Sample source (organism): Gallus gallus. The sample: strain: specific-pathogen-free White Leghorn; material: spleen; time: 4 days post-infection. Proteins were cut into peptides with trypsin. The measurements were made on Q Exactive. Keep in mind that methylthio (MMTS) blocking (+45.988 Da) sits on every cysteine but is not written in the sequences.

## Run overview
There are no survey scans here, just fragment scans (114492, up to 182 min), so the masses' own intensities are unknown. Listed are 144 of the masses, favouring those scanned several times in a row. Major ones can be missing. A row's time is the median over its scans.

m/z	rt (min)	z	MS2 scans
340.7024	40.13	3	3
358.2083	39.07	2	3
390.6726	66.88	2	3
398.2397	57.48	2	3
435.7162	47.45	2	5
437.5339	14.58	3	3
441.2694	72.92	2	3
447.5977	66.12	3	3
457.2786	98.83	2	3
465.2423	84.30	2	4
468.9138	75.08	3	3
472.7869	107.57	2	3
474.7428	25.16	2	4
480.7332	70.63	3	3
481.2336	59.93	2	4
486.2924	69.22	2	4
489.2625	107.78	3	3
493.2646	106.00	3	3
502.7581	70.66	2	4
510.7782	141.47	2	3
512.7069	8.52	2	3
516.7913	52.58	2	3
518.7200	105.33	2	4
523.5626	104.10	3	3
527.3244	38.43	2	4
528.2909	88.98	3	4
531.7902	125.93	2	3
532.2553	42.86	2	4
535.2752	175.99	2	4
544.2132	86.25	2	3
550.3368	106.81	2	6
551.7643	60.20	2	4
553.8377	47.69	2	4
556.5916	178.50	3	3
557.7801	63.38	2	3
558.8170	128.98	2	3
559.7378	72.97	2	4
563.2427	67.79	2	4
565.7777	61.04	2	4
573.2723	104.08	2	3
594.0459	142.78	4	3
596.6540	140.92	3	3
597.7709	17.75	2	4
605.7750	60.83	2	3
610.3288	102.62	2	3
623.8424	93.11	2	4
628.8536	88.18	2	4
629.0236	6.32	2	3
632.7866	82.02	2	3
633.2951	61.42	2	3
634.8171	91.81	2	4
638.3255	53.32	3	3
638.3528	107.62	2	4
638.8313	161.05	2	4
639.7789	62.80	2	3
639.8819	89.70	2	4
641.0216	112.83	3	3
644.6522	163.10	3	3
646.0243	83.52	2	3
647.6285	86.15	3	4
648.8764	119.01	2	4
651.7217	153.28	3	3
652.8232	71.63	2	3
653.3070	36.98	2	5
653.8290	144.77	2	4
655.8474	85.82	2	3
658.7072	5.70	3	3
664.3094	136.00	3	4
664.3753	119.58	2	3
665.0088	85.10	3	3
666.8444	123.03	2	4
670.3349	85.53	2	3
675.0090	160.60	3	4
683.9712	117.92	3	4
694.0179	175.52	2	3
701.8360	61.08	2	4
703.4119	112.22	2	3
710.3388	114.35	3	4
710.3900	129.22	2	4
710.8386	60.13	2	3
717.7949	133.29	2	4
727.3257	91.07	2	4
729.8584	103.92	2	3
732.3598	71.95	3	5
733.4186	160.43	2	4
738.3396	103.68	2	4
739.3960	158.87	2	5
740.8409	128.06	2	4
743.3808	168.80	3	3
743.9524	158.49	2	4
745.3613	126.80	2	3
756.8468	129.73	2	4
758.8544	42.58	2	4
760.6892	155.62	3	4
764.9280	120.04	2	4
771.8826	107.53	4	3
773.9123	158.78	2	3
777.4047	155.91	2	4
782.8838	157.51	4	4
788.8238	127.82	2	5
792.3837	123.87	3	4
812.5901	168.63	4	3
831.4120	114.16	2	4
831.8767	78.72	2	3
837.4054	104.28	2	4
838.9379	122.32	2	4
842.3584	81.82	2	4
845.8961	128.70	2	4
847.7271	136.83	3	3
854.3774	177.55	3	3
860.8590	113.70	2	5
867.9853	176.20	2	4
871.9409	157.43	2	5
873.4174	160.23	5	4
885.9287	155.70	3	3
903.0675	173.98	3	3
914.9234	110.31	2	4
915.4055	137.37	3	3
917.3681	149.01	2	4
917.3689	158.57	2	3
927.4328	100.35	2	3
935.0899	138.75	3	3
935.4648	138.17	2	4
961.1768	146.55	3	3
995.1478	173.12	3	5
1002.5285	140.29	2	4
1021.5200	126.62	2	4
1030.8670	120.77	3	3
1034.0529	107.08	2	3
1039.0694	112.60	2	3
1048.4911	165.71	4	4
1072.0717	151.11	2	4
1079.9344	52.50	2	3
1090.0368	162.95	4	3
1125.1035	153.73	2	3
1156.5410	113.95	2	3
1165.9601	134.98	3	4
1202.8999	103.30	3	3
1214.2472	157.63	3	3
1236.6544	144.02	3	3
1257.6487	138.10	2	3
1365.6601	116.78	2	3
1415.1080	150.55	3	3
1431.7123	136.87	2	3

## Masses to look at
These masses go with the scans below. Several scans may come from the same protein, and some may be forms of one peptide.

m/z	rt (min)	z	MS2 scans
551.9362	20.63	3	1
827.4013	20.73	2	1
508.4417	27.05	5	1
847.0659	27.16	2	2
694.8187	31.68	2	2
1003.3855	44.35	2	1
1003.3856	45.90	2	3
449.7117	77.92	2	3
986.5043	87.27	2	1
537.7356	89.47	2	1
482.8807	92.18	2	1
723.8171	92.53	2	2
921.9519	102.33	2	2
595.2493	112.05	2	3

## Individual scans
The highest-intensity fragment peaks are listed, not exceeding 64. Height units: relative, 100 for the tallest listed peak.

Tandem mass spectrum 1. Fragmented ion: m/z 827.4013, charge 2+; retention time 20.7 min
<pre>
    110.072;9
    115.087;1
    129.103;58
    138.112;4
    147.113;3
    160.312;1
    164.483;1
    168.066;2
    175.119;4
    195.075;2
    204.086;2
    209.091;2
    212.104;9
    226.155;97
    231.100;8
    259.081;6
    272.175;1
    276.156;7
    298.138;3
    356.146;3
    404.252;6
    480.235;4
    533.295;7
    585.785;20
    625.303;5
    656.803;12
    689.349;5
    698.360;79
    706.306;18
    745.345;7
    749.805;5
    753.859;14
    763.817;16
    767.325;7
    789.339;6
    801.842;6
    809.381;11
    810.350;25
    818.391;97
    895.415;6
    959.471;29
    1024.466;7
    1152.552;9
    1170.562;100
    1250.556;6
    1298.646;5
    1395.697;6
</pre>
Fragment matches: 147.113: y1 +K; 276.156: y2 +E; 404.252: y3 +K; 533.295: y4 +E; 959.471: y8; 480.235: y8++; 1170.562: y10 +PN; 585.785: y10++; 1298.646: y11 +K; 1395.697: y12 +P; 698.360: y12++; 356.146: b3 +EEP; 1250.556: b11; 129.103: y1-H2O; 1152.552: y10-H2O; 689.349: y12-H2O++; 745.345: b13-H2O++; 231.100: a2; 818.391: p-H2O++; 212.104: internal-PN; 226.155: internal-PK; 298.138: internal-PAE
Best match: EEPKPNPAEEEKEK
Estimated probability: 99%
Protein: Heparin binding growth factor (HDGF, A0A8V1AE27)

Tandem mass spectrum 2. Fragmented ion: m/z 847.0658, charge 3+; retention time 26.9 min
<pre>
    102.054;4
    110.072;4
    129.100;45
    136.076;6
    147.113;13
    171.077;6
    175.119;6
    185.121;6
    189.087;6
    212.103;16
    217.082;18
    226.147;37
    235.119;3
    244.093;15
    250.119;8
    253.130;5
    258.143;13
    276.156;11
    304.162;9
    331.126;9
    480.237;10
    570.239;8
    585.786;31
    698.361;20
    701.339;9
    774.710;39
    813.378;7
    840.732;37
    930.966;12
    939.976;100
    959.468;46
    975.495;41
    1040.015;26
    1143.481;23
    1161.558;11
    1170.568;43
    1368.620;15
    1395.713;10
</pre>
Fragment matches: 147.113: y1 +K; 276.156: y2 +E; 959.468: y8; 480.237: y8++; 1170.568: y10 +PN; 585.786: y10++; 1395.713: y12 +PK; 698.361: y12++; 939.976: y16++; 975.495: y17++ +A; 1040.015: y18++ +E; 1161.558: y20++ +NE; 774.710: y20+++; 217.082: b2 +TD; 331.126: b3 +N; 1143.481: b10; 1368.620: b12 +PK; 258.143: y2-H2O; 930.966: y16-H2O++; 189.087: a2; 840.732: p-H2O+++; 212.103: internal-PN; 244.093: internal-NE; 102.054: E immonium
Best match: TDNEEAPKEEPKPNPAEEEKEK at M+1
Estimated probability: 90%
Protein: Heparin binding growth factor (HDGF, A0A8V1AE27)

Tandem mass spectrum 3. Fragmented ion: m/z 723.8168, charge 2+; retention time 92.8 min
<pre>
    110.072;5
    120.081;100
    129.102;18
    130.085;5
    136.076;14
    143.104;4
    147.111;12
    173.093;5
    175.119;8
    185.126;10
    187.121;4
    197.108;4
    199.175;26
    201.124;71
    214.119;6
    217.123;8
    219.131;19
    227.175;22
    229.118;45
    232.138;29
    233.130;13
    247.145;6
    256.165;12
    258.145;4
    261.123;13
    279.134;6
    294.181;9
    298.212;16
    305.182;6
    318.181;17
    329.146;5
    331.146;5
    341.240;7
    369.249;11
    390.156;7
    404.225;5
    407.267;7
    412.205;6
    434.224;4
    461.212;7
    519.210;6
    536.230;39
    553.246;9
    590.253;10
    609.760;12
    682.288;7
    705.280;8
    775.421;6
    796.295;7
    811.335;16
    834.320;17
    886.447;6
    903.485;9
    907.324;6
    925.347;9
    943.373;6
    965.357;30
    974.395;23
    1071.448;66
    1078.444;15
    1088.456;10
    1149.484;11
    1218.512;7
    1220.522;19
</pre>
Fragment matches: 147.111: y1 +K; 553.246: y4 +CKE; 682.288: y5 +E; 811.335: y6 +E; 974.395: y7 +Y; 1071.448: y8 +P; 536.230: y8++; 1218.512: y9 +F; 609.760: y9++; 229.118: b2 +DL; 129.102: y1-H2O; 130.085: y1-NH3; 258.145: y2-H2O; 201.124: a2; 233.130: internal-PY-CO; 261.123: internal-PY; 519.210: internal-PYEE; 796.295: internal-PYEECK; 120.081: F immonium; 136.076: Y immonium
Best match: DLFPYEECKEK
Estimated probability: 99%
Protein: Heparin binding growth factor (HDGF, A0A8V1AE27)
Further peaks fit a co-eluting peptide: VNDTIQIDLETGK, charge 2, m/z 723.38; its peaks: 214.119: b2; 305.182: y3; 329.146: b3; 434.224: y4; 775.421: y7

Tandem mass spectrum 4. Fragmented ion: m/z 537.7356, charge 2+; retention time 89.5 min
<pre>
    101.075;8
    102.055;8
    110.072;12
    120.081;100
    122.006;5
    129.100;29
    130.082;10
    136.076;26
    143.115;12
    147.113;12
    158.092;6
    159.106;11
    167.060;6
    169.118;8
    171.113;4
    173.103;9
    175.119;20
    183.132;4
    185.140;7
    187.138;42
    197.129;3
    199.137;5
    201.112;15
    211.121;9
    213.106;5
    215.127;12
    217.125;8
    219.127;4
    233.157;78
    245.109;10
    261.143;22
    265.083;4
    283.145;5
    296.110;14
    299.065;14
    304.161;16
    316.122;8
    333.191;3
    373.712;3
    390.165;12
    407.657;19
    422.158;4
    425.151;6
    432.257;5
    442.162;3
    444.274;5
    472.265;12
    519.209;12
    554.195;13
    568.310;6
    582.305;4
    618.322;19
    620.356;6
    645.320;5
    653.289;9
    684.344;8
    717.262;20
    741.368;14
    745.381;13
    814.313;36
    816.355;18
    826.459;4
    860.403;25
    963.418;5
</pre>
Fragment matches: 147.113: y1 +K; 296.110: y2 +C; 425.151: y3 +E; 554.195: y4 +E; 717.262: y5 +Y; 814.313: y6 +P; 407.657: y6++; 390.165: internal-PYE; 422.158: internal-YEE; 519.209: internal-PYEE; 102.055: E immonium; 120.081: F immonium; 136.076: Y immonium
Best match: LFPYEECK
Estimated probability: 99%
Protein: Heparin binding growth factor (HDGF, A0A8V1AE27)

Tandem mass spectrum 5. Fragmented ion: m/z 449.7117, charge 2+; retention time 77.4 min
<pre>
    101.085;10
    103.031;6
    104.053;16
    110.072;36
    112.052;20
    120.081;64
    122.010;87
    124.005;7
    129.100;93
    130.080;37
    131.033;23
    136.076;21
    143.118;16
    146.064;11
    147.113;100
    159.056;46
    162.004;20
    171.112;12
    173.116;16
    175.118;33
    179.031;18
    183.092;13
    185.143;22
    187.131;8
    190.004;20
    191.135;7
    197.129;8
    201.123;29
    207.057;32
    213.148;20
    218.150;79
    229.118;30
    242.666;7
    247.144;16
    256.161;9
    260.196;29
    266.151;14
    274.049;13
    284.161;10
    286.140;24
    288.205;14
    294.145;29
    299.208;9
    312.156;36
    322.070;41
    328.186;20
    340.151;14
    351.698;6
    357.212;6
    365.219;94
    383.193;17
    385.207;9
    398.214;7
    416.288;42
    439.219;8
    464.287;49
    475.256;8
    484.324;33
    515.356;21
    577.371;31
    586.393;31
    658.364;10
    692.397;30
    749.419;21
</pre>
Fragment matches: 147.113: y1 +K; 218.150: y2 +A; 365.219: y3 +F; 464.287: y4 +V; 577.371: y5 +L; 692.397: y6 +D; 749.419: y7 +G; 201.123: y2-NH3; 122.010: a1; 179.031: a2; 286.140: internal-GDL; 328.186: internal-DLV; 385.207: internal-GDLV; 475.256: internal-DLVF; 120.081: F immonium
Best match: CGDLVFAK
Estimated probability: 99%
Protein: Heparin binding growth factor (HDGF, A0A8V1AE27)

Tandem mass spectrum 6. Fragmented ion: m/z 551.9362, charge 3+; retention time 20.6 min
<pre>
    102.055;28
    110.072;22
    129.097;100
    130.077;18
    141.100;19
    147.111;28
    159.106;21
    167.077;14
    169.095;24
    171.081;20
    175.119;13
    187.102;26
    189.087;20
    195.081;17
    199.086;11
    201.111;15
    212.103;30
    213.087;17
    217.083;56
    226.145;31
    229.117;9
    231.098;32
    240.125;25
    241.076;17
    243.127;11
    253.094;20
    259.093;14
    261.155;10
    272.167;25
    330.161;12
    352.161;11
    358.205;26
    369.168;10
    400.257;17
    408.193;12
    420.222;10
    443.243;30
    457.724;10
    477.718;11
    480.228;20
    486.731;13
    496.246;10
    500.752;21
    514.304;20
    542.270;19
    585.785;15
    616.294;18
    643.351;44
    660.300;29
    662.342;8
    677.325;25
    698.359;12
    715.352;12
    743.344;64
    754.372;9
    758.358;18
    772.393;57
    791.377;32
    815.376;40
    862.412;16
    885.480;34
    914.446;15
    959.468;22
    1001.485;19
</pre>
The same neutral mass as scan 1, at another charge and at about the same time. The peaks in common include scan 1's y1, y8, y10++ and y12++.
Fragment matches: 147.111: y1 +K; 662.342: y5; 791.377: y6 +E; 862.412: y7 +A; 959.468: y8 +P; 585.785: y10++ +PN; 698.359: y12++ +PK; 259.093: b2 +EE; 754.372: y13-NH3++; 677.325: b6-H2O; 102.055: a1; 231.098: a2
Best match: EEPKPNPAEEEKEK
Estimated probability: 99%
Protein: Heparin binding growth factor (HDGF, A0A8V1AE27)

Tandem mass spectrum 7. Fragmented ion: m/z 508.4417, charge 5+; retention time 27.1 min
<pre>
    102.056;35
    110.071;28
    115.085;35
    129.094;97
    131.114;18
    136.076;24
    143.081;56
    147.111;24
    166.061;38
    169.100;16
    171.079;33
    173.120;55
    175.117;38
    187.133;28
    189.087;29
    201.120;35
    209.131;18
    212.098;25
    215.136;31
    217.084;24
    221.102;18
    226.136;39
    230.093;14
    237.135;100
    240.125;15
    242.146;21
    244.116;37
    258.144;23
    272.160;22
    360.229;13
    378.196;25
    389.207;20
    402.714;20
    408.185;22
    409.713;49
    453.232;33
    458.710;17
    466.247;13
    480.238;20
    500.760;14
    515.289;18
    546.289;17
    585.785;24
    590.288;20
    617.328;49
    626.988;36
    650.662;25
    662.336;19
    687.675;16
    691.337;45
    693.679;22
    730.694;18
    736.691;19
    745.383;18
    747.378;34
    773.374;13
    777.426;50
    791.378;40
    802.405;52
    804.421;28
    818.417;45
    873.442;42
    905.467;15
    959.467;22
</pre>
Compared with scan 1, this peptide measures about 884.38 Da heavier. The peaks in common include scan 1's y1, y8, y8++ and y10++.
Fragment matches: 147.111: y1 +K; 662.336: y5; 791.378: y6 +E; 959.467: y8 +PA; 480.238: y8++; 585.785: y10++ +PN; 626.988: y16+++; 650.662: y17+++ +A; 693.679: y18+++ +E; 736.691: y19+++ +E; 217.084: b2 +TD; 258.144: y2-H2O; 773.374: y6-H2O; 189.087: a2; 102.056: E immonium
Best match: TDNEEAPKEEPKPNPAEEEKEK
Estimated probability: 90%
Protein: Heparin binding growth factor (HDGF, A0A8V1AE27)

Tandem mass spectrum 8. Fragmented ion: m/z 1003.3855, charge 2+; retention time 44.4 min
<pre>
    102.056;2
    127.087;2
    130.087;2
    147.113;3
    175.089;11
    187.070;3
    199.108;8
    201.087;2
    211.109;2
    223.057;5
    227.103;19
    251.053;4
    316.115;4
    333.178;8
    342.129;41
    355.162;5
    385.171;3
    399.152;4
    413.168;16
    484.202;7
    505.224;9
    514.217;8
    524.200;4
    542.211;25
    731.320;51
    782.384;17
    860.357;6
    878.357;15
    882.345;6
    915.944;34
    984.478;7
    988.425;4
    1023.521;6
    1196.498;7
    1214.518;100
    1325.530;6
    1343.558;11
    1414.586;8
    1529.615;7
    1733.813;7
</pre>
Fragment matches: 147.113: y1 +K; 333.178: y3 +GE; 505.224: y5 +GD; 731.320: y7 +PE; 860.357: y8 +E; 988.425: y9 +Q; 1214.518: y11 +PE; 1343.558: y12 +E; 1414.586: y13 +A; 1529.615: y14 +D; 878.357: y16++ +PE; 251.053: b2 +TC; 130.087: y1-NH3; 1196.498: y11-H2O; 1325.530: y12-H2O; 223.057: a2; 187.070: internal-DA; 199.108: internal-PE-CO; 201.087: internal-AE; 227.103: internal-PE; 316.115: internal-EDA; 342.129: internal-PED; 355.162: internal-PEQ; 399.152: internal-PEGD; 413.168: internal-PEDA; 484.202: internal-EPEQ; 542.211: internal-PEDAE; 102.056: E immonium
Best match: TCPEDAEPEQEPEGDGEK
Estimated probability: 99%
Protein: Heparin binding growth factor (HDGF, A0A8V1AE27)

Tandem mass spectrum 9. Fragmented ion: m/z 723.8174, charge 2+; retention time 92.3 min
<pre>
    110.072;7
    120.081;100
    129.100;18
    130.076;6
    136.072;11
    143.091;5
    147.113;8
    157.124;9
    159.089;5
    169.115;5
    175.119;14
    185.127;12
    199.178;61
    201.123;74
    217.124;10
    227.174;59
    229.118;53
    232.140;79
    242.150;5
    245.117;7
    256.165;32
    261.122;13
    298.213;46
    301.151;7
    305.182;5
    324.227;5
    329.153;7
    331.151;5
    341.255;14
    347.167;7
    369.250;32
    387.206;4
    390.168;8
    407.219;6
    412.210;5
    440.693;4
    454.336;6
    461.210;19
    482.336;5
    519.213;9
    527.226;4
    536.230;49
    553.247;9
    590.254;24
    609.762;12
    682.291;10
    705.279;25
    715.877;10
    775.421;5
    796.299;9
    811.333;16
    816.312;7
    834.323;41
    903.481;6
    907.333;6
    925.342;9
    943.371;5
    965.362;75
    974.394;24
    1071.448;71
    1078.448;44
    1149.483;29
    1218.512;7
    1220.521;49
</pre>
Same precursor as scan 3. Recurring here: that scan's y4, y5, y6, y7, y8, y8++, y9 and y9++.
Fragment matches: 147.113: y1 +K; 553.247: y4 +CKE; 682.291: y5 +E; 811.333: y6 +E; 974.394: y7 +Y; 1071.448: y8 +P; 536.230: y8++; 1218.512: y9 +F; 609.762: y9++; 229.118: b2 +DL; 527.226: y8-H2O++; 201.123: a2; 390.168: internal-PYE; 796.299: internal-PYEECK; 120.081: F immonium
Best match: DLFPYEECKEK
Estimated probability: 99%
Protein: Heparin binding growth factor (HDGF, A0A8V1AE27)

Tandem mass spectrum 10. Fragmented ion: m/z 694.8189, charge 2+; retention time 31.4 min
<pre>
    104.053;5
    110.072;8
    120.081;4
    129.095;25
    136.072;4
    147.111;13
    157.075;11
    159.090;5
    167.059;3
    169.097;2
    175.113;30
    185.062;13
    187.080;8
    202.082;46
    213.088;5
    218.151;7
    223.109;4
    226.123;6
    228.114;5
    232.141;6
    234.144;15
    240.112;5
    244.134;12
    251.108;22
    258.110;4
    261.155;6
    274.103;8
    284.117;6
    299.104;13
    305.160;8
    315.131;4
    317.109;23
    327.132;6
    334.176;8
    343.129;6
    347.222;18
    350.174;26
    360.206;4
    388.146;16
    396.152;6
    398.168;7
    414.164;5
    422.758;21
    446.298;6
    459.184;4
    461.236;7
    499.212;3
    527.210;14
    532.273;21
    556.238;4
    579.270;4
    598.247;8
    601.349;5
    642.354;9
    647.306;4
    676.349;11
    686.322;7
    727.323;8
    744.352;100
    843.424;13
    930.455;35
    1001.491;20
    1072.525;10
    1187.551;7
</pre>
Fragment matches: 147.111: y1 +K; 218.151: y2 +A; 461.236: y4 +NE; 532.273: y5 +A; 647.306: y6 +D; 744.352: y7 +P; 843.424: y8 +V; 930.455: y9 +S; 1001.491: y10 +A; 1072.525: y11 +A; 1187.551: y12 +D; 202.082: b2 +NS; 317.109: b3 +D; 388.146: b4 +A; 459.184: b5 +A; 727.323: y7-NH3; 213.088: internal-PD; 258.110: internal-DAA; 274.103: internal-SDA; 315.131: internal-ANE; 398.168: internal-PDAN; 527.210: internal-PDANE; 598.247: internal-PDANEA
Best match: NSDAASVPDANEAK
Estimated probability: 99%
Protein: Heparin binding growth factor (HDGF, A0A8V1AE27)

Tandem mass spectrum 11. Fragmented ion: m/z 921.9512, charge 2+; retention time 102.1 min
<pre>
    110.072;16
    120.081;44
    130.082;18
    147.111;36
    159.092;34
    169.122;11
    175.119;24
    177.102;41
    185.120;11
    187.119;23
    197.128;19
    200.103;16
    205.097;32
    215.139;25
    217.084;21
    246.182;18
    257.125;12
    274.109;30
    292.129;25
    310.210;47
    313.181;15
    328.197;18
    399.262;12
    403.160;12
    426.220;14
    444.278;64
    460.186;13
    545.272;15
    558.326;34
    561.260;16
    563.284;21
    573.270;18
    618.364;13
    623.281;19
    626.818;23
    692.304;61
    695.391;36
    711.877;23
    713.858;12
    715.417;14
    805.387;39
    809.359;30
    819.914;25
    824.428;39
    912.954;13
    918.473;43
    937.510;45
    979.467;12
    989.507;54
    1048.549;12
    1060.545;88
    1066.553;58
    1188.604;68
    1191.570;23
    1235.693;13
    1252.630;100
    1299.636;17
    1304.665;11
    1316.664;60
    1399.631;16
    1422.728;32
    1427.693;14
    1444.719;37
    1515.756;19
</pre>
Fragment matches: 147.111: y1 +K; 246.182: y2 +V; 444.278: y4 +PT; 558.326: y5 +N; 695.391: y6 +H; 824.428: y7 +E; 937.510: y8 +I; 1066.553: y9 +E; 1252.630: y10 +W; 626.818: y10++; 1422.728: y12 +GL; 711.877: y12++; 819.914: y14++ +SE; 205.097: b2 +GF; 292.129: b3 +S; 1399.631: b12; 1048.549: y9-H2O; 403.160: b4-H2O; 460.186: b5-H2O; 573.270: b6-H2O; 177.102: a2; 912.954: p-H2O++; 217.084: internal-SE; 110.072: H immonium; 120.081: F immonium; 159.092: W immonium
Best match: GFSEGLWEIEHNPTVK
Estimated probability: 99%
Protein: Heparin binding growth factor (HDGF, A0A8V1AE27)

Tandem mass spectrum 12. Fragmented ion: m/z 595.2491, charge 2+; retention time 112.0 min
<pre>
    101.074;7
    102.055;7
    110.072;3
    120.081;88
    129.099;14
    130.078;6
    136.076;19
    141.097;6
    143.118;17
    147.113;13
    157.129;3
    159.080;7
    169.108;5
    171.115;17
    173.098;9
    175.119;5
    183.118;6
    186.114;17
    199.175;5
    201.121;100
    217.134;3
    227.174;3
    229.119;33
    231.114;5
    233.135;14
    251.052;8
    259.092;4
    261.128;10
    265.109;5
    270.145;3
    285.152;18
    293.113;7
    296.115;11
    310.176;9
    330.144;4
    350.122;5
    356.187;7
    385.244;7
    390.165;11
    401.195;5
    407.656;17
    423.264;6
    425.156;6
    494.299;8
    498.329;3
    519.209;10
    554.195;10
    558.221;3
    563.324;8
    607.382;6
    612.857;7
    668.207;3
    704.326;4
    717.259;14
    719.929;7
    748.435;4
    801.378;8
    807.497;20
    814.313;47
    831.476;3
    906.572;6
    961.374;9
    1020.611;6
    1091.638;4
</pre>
Compared with scan 4, the neutral mass is about 115.03 Da heavier. The peaks in common include that scan's y1, y3, y4, y5, y6 and y6++.
Fragment matches: 147.113: y1 +K; 425.156: y3 +EC; 554.195: y4 +E; 717.259: y5 +Y; 814.313: y6 +P; 407.656: y6++; 961.374: y7 +F; 229.119: b2 +DL; 201.121: a2; 259.092: internal-EE; 293.113: internal-YE; 390.165: internal-PYE; 519.209: internal-PYEE; 668.207: internal-PYEEC; 102.055: E immonium; 120.081: F immonium; 136.076: Y immonium
Best match: DLFPYEECK
Estimated probability: 99%
Protein: Heparin binding growth factor (HDGF, A0A8V1AE27)

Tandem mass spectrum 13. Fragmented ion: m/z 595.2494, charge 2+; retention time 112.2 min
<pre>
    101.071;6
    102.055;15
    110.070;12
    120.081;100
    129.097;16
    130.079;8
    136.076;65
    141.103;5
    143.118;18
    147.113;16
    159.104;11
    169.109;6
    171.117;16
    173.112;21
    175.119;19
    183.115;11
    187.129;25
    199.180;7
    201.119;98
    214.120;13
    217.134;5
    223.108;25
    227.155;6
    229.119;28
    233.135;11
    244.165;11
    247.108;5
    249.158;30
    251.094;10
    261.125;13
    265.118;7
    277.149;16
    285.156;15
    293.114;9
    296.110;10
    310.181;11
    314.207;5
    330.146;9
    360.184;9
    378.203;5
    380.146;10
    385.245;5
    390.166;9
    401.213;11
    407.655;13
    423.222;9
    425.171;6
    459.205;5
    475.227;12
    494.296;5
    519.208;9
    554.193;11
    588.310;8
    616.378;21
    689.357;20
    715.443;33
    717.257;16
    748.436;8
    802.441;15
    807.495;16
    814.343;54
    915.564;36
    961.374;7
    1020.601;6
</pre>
Same precursor as scan 12 and at about the same time. Recurring here: that scan's b2, y1, y4, y5, y6++ and y7.
Fragment matches: 147.113: y1 +K; 296.110: y2 +C; 554.193: y4 +EE; 717.257: y5 +Y; 407.655: y6++ +P; 961.374: y7 +F; 229.119: b2 +DL; 390.166: internal-PYE; 519.208: internal-PYEE; 102.055: E immonium; 120.081: F immonium; 136.076: Y immonium
Best match: DLFPYEECK
Estimated probability: 99%
Protein: Heparin binding growth factor (HDGF, A0A8V1AE27)

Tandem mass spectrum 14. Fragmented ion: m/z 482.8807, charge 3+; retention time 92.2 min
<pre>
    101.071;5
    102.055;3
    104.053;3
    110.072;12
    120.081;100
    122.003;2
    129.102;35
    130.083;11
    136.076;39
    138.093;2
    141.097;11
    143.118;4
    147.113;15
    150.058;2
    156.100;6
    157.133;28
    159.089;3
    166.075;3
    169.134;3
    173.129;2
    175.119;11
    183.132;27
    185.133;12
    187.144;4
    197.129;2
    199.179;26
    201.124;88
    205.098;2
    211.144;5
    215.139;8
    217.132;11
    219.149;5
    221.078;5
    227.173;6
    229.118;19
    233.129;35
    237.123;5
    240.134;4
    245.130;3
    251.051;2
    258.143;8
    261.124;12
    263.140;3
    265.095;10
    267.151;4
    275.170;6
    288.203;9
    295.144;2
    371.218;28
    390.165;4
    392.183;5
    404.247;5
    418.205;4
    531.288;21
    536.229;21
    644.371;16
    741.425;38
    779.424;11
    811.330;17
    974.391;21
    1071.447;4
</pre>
Same neutral mass as scan 9, at another charge and at about the same time. Shared peaks include that scan's b2, y1, y6, y7, y8 and y8++.
Fragment matches: 147.113: y1 +K; 404.247: y3 +KE; 811.330: y6 +EEC; 974.391: y7 +Y; 1071.447: y8 +P; 536.229: y8++; 229.118: b2 +DL; 129.102: y1-H2O; 258.143: y2-H2O; 201.124: a2; 217.132: internal-FP-CO; 233.129: internal-PY-CO; 245.130: internal-FP; 261.124: internal-PY; 390.165: internal-PYE; 102.055: E immonium; 120.081: F immonium; 136.076: Y immonium
Best match: DLFPYEECKEK
Estimated probability: 99%
Protein: Heparin binding growth factor (HDGF, A0A8V1AE27)

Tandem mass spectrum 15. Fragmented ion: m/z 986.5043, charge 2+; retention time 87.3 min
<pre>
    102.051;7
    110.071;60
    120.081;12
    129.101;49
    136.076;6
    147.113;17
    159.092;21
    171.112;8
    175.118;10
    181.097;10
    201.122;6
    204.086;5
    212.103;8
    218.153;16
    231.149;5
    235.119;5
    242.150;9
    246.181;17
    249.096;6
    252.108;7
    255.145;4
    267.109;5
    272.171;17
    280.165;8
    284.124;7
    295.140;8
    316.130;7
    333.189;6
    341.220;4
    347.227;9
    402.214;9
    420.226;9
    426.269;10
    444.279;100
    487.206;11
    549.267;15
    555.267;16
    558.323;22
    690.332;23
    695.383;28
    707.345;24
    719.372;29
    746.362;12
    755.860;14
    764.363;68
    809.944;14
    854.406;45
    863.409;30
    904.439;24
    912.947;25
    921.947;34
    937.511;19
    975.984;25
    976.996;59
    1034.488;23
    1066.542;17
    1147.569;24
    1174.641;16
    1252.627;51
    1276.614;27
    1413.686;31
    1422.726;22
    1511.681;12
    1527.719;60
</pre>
Fragment matches: 147.113: y1 +K; 246.181: y2 +V; 347.227: y3 +T; 444.279: y4 +P; 558.323: y5 +N; 695.383: y6 +H; 937.511: y8 +IE; 1066.542: y9 +E; 1252.627: y10 +W; 1422.726: y12 +GL; 921.947: y16++; 333.189: b3 +KGF; 420.226: b4 +S; 549.267: b5 +E; 719.372: b7 +GL; 1034.488: b9 +WE; 1147.569: b10 +I; 1276.614: b11 +E; 1413.686: b12 +H; 707.345: b12++; 1527.719: b13 +N; 764.363: b13++; 863.409: b15++ +PT; 912.947: b16++ +V; 129.101: y1-H2O; 426.269: y4-H2O; 402.214: b4-H2O; 755.860: b13-NH3++; 854.406: b15-H2O++; 904.439: b16-NH3++; 976.996: p-H2O++; 171.112: internal-GL; 201.122: internal-TV; 212.103: internal-NP; 249.096: internal-EH-H2O; 252.108: internal-HN; 267.109: internal-EH; 316.130: internal-WE; 110.071: H immonium; 120.081: F immonium; 159.092: W immonium
Best match: KGFSEGLWEIEHNPTVK at M+1
Estimated probability: 99%
Protein: Heparin binding growth factor (HDGF, A0A8V1AE27)

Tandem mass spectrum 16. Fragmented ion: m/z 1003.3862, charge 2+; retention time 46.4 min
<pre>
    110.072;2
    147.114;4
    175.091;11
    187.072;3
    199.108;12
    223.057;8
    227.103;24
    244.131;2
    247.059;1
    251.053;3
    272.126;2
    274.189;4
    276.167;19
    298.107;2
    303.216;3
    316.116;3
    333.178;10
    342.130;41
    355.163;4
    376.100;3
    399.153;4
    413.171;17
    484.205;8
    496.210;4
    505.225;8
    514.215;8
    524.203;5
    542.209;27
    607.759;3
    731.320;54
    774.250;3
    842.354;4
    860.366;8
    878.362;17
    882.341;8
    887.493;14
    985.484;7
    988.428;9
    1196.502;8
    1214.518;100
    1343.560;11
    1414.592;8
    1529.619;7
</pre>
The same precursor as scan 8, but 2 min later. Recurring here: scan 8's y7, y8, y9, y11, y12, y13, y14 and y16++.
Fragment matches: 147.114: y1 +K; 333.178: y3 +GE; 505.225: y5 +GD; 731.320: y7 +PE; 860.366: y8 +E; 988.428: y9 +Q; 1214.518: y11 +PE; 607.759: y11++; 1343.560: y12 +E; 1414.592: y13 +A; 1529.619: y14 +D; 878.362: y16++ +PE; 251.053: b2 +TC; 842.354: y8-H2O; 1196.502: y11-H2O; 774.250: b7-H2O; 223.057: a2; 187.072: internal-DA; 199.108: internal-PE-CO; 227.103: internal-PE; 247.059: internal-CP; 316.116: internal-EDA; 342.130: internal-PED; 355.163: internal-PEQ; 376.100: internal-CPE; 399.153: internal-PEGD; 484.205: internal-EPEQ; 542.209: internal-PEDAE
Best match: TCPEDAEPEQEPEGDGEK
Estimated probability: 99%
Protein: Heparin binding growth factor (HDGF, A0A8V1AE27)

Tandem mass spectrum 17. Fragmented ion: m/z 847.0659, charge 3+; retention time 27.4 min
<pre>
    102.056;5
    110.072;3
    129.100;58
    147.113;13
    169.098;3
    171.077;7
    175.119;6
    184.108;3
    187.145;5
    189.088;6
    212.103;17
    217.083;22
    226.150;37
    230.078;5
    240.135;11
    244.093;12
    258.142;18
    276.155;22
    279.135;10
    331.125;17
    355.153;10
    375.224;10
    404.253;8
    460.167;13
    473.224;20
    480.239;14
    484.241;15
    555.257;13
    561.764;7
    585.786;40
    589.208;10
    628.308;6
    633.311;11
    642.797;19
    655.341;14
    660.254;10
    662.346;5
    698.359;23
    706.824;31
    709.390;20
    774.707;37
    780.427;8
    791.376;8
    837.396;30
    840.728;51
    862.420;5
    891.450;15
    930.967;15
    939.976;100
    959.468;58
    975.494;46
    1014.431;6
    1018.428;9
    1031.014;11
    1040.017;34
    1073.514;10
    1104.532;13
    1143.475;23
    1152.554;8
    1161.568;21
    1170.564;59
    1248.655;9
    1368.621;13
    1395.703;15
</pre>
Fragment matches: 147.113: y1 +K; 276.155: y2 +E; 404.253: y3 +K; 662.346: y5 +EE; 791.376: y6 +E; 862.420: y7 +A; 959.468: y8 +P; 480.239: y8++; 1073.514: y9 +N; 1170.564: y10 +P; 585.786: y10++; 1395.703: y12 +PK; 698.359: y12++; 891.450: y15++ +KEE; 939.976: y16++ +P; 975.494: y17++ +A; 1040.017: y18++ +E; 1104.532: y19++ +E; 1161.568: y20++ +N; 774.707: y20+++; 217.083: b2 +TD; 331.125: b3 +N; 460.167: b4 +E; 589.208: b5 +E; 660.254: b6 +A; 1014.431: b9 +PKE; 1143.475: b10 +E; 1368.621: b12 +PK; 258.142: y2-H2O; 1152.554: y10-H2O; 930.967: y16-H2O++; 1031.014: y18-H2O++; 189.088: a2; 840.728: p-H2O+++; 169.098: internal-AP; 184.108: internal-PN-CO; 212.103: internal-PN; 230.078: internal-DN; 244.093: internal-NE; 484.241: internal-PKEE; 709.390: internal-PKEEPK; 102.056: E immonium
Best match: TDNEEAPKEEPKPNPAEEEKEK at M+1
Estimated probability: 99%
Protein: Heparin binding growth factor (HDGF, A0A8V1AE27)

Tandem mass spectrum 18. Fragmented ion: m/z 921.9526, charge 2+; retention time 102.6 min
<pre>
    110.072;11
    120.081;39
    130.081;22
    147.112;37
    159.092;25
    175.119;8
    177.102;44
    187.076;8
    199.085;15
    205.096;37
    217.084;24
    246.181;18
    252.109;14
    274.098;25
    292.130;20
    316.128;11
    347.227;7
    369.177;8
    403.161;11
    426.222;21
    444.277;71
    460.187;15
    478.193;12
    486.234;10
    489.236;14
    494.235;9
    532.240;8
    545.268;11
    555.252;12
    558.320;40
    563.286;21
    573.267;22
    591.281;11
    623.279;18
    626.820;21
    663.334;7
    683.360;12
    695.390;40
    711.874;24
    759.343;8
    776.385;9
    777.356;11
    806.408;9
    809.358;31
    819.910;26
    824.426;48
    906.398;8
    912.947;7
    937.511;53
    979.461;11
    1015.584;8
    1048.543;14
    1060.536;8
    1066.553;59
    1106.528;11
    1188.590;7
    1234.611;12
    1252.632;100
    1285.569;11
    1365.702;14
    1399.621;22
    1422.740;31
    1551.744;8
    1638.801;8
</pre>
The same precursor as scan 11. The peaks in common include scan 11's y7, y8, y9, y10, y10++, y12, y12++ and y14++.
Fragment matches: 147.112: y1 +K; 246.181: y2 +V; 347.227: y3 +T; 444.277: y4 +P; 558.320: y5 +N; 695.390: y6 +H; 824.426: y7 +E; 937.511: y8 +I; 1066.553: y9 +E; 1252.632: y10 +W; 626.820: y10++; 1365.702: y11 +L; 683.360: y11++; 1422.740: y12 +G; 711.874: y12++; 776.385: y13++ +E; 1638.801: y14 +S; 819.910: y14++; 205.096: b2 +GF; 292.130: b3 +S; 478.193: b5 +EG; 591.281: b6 +L; 777.356: b7 +W; 906.398: b8 +E; 1285.569: b11 +IEH; 1399.621: b12 +N; 806.408: y7-H2O; 1048.543: y9-H2O; 1234.611: y10-H2O; 403.161: b4-H2O; 460.187: b5-H2O; 573.267: b6-H2O; 759.343: b7-H2O; 177.102: a2; 563.286: a6; 912.947: p-H2O++; 217.084: internal-SE; 252.109: internal-HN; 316.128: internal-WE; 486.234: internal-EGLW; 494.235: internal-IEHN; 110.072: H immonium; 120.081: F immonium; 159.092: W immonium
Best match: GFSEGLWEIEHNPTVK
Estimated probability: 99%
Protein: Heparin binding growth factor (HDGF, A0A8V1AE27)

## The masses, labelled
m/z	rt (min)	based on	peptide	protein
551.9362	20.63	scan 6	EEPKPNPAEEEKEK	HDGF
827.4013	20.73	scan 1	EEPKPNPAEEEKEK	HDGF
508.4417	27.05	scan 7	TDNEEAPKEEPKPNPAEEEKEK	HDGF
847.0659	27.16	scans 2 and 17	TDNEEAPKEEPKPNPAEEEKEK at M+1	HDGF
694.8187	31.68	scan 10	NSDAASVPDANEAK	HDGF
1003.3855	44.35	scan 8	TCPEDAEPEQEPEGDGEK	HDGF
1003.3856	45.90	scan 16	TCPEDAEPEQEPEGDGEK	HDGF
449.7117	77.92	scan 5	CGDLVFAK	HDGF
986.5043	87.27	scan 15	KGFSEGLWEIEHNPTVK at M+1	HDGF
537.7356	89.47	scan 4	LFPYEECK	HDGF
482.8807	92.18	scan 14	DLFPYEECKEK	HDGF
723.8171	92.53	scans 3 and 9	DLFPYEECKEK	HDGF
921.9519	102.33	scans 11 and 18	GFSEGLWEIEHNPTVK	HDGF
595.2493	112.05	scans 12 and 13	DLFPYEECK	HDGF

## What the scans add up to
- Scans 1, 2, 3, 4, 5, 6, 7, 8, 9, 10, 11, 12, 13, 14, 15, 16, 17 and 18: 10 peptides of Heparin binding growth factor (HDGF, A0A8V1AE27). These scans cover residues 120-127, 170-180, 188-204, 215-232 and 288-323 of its 340 residues.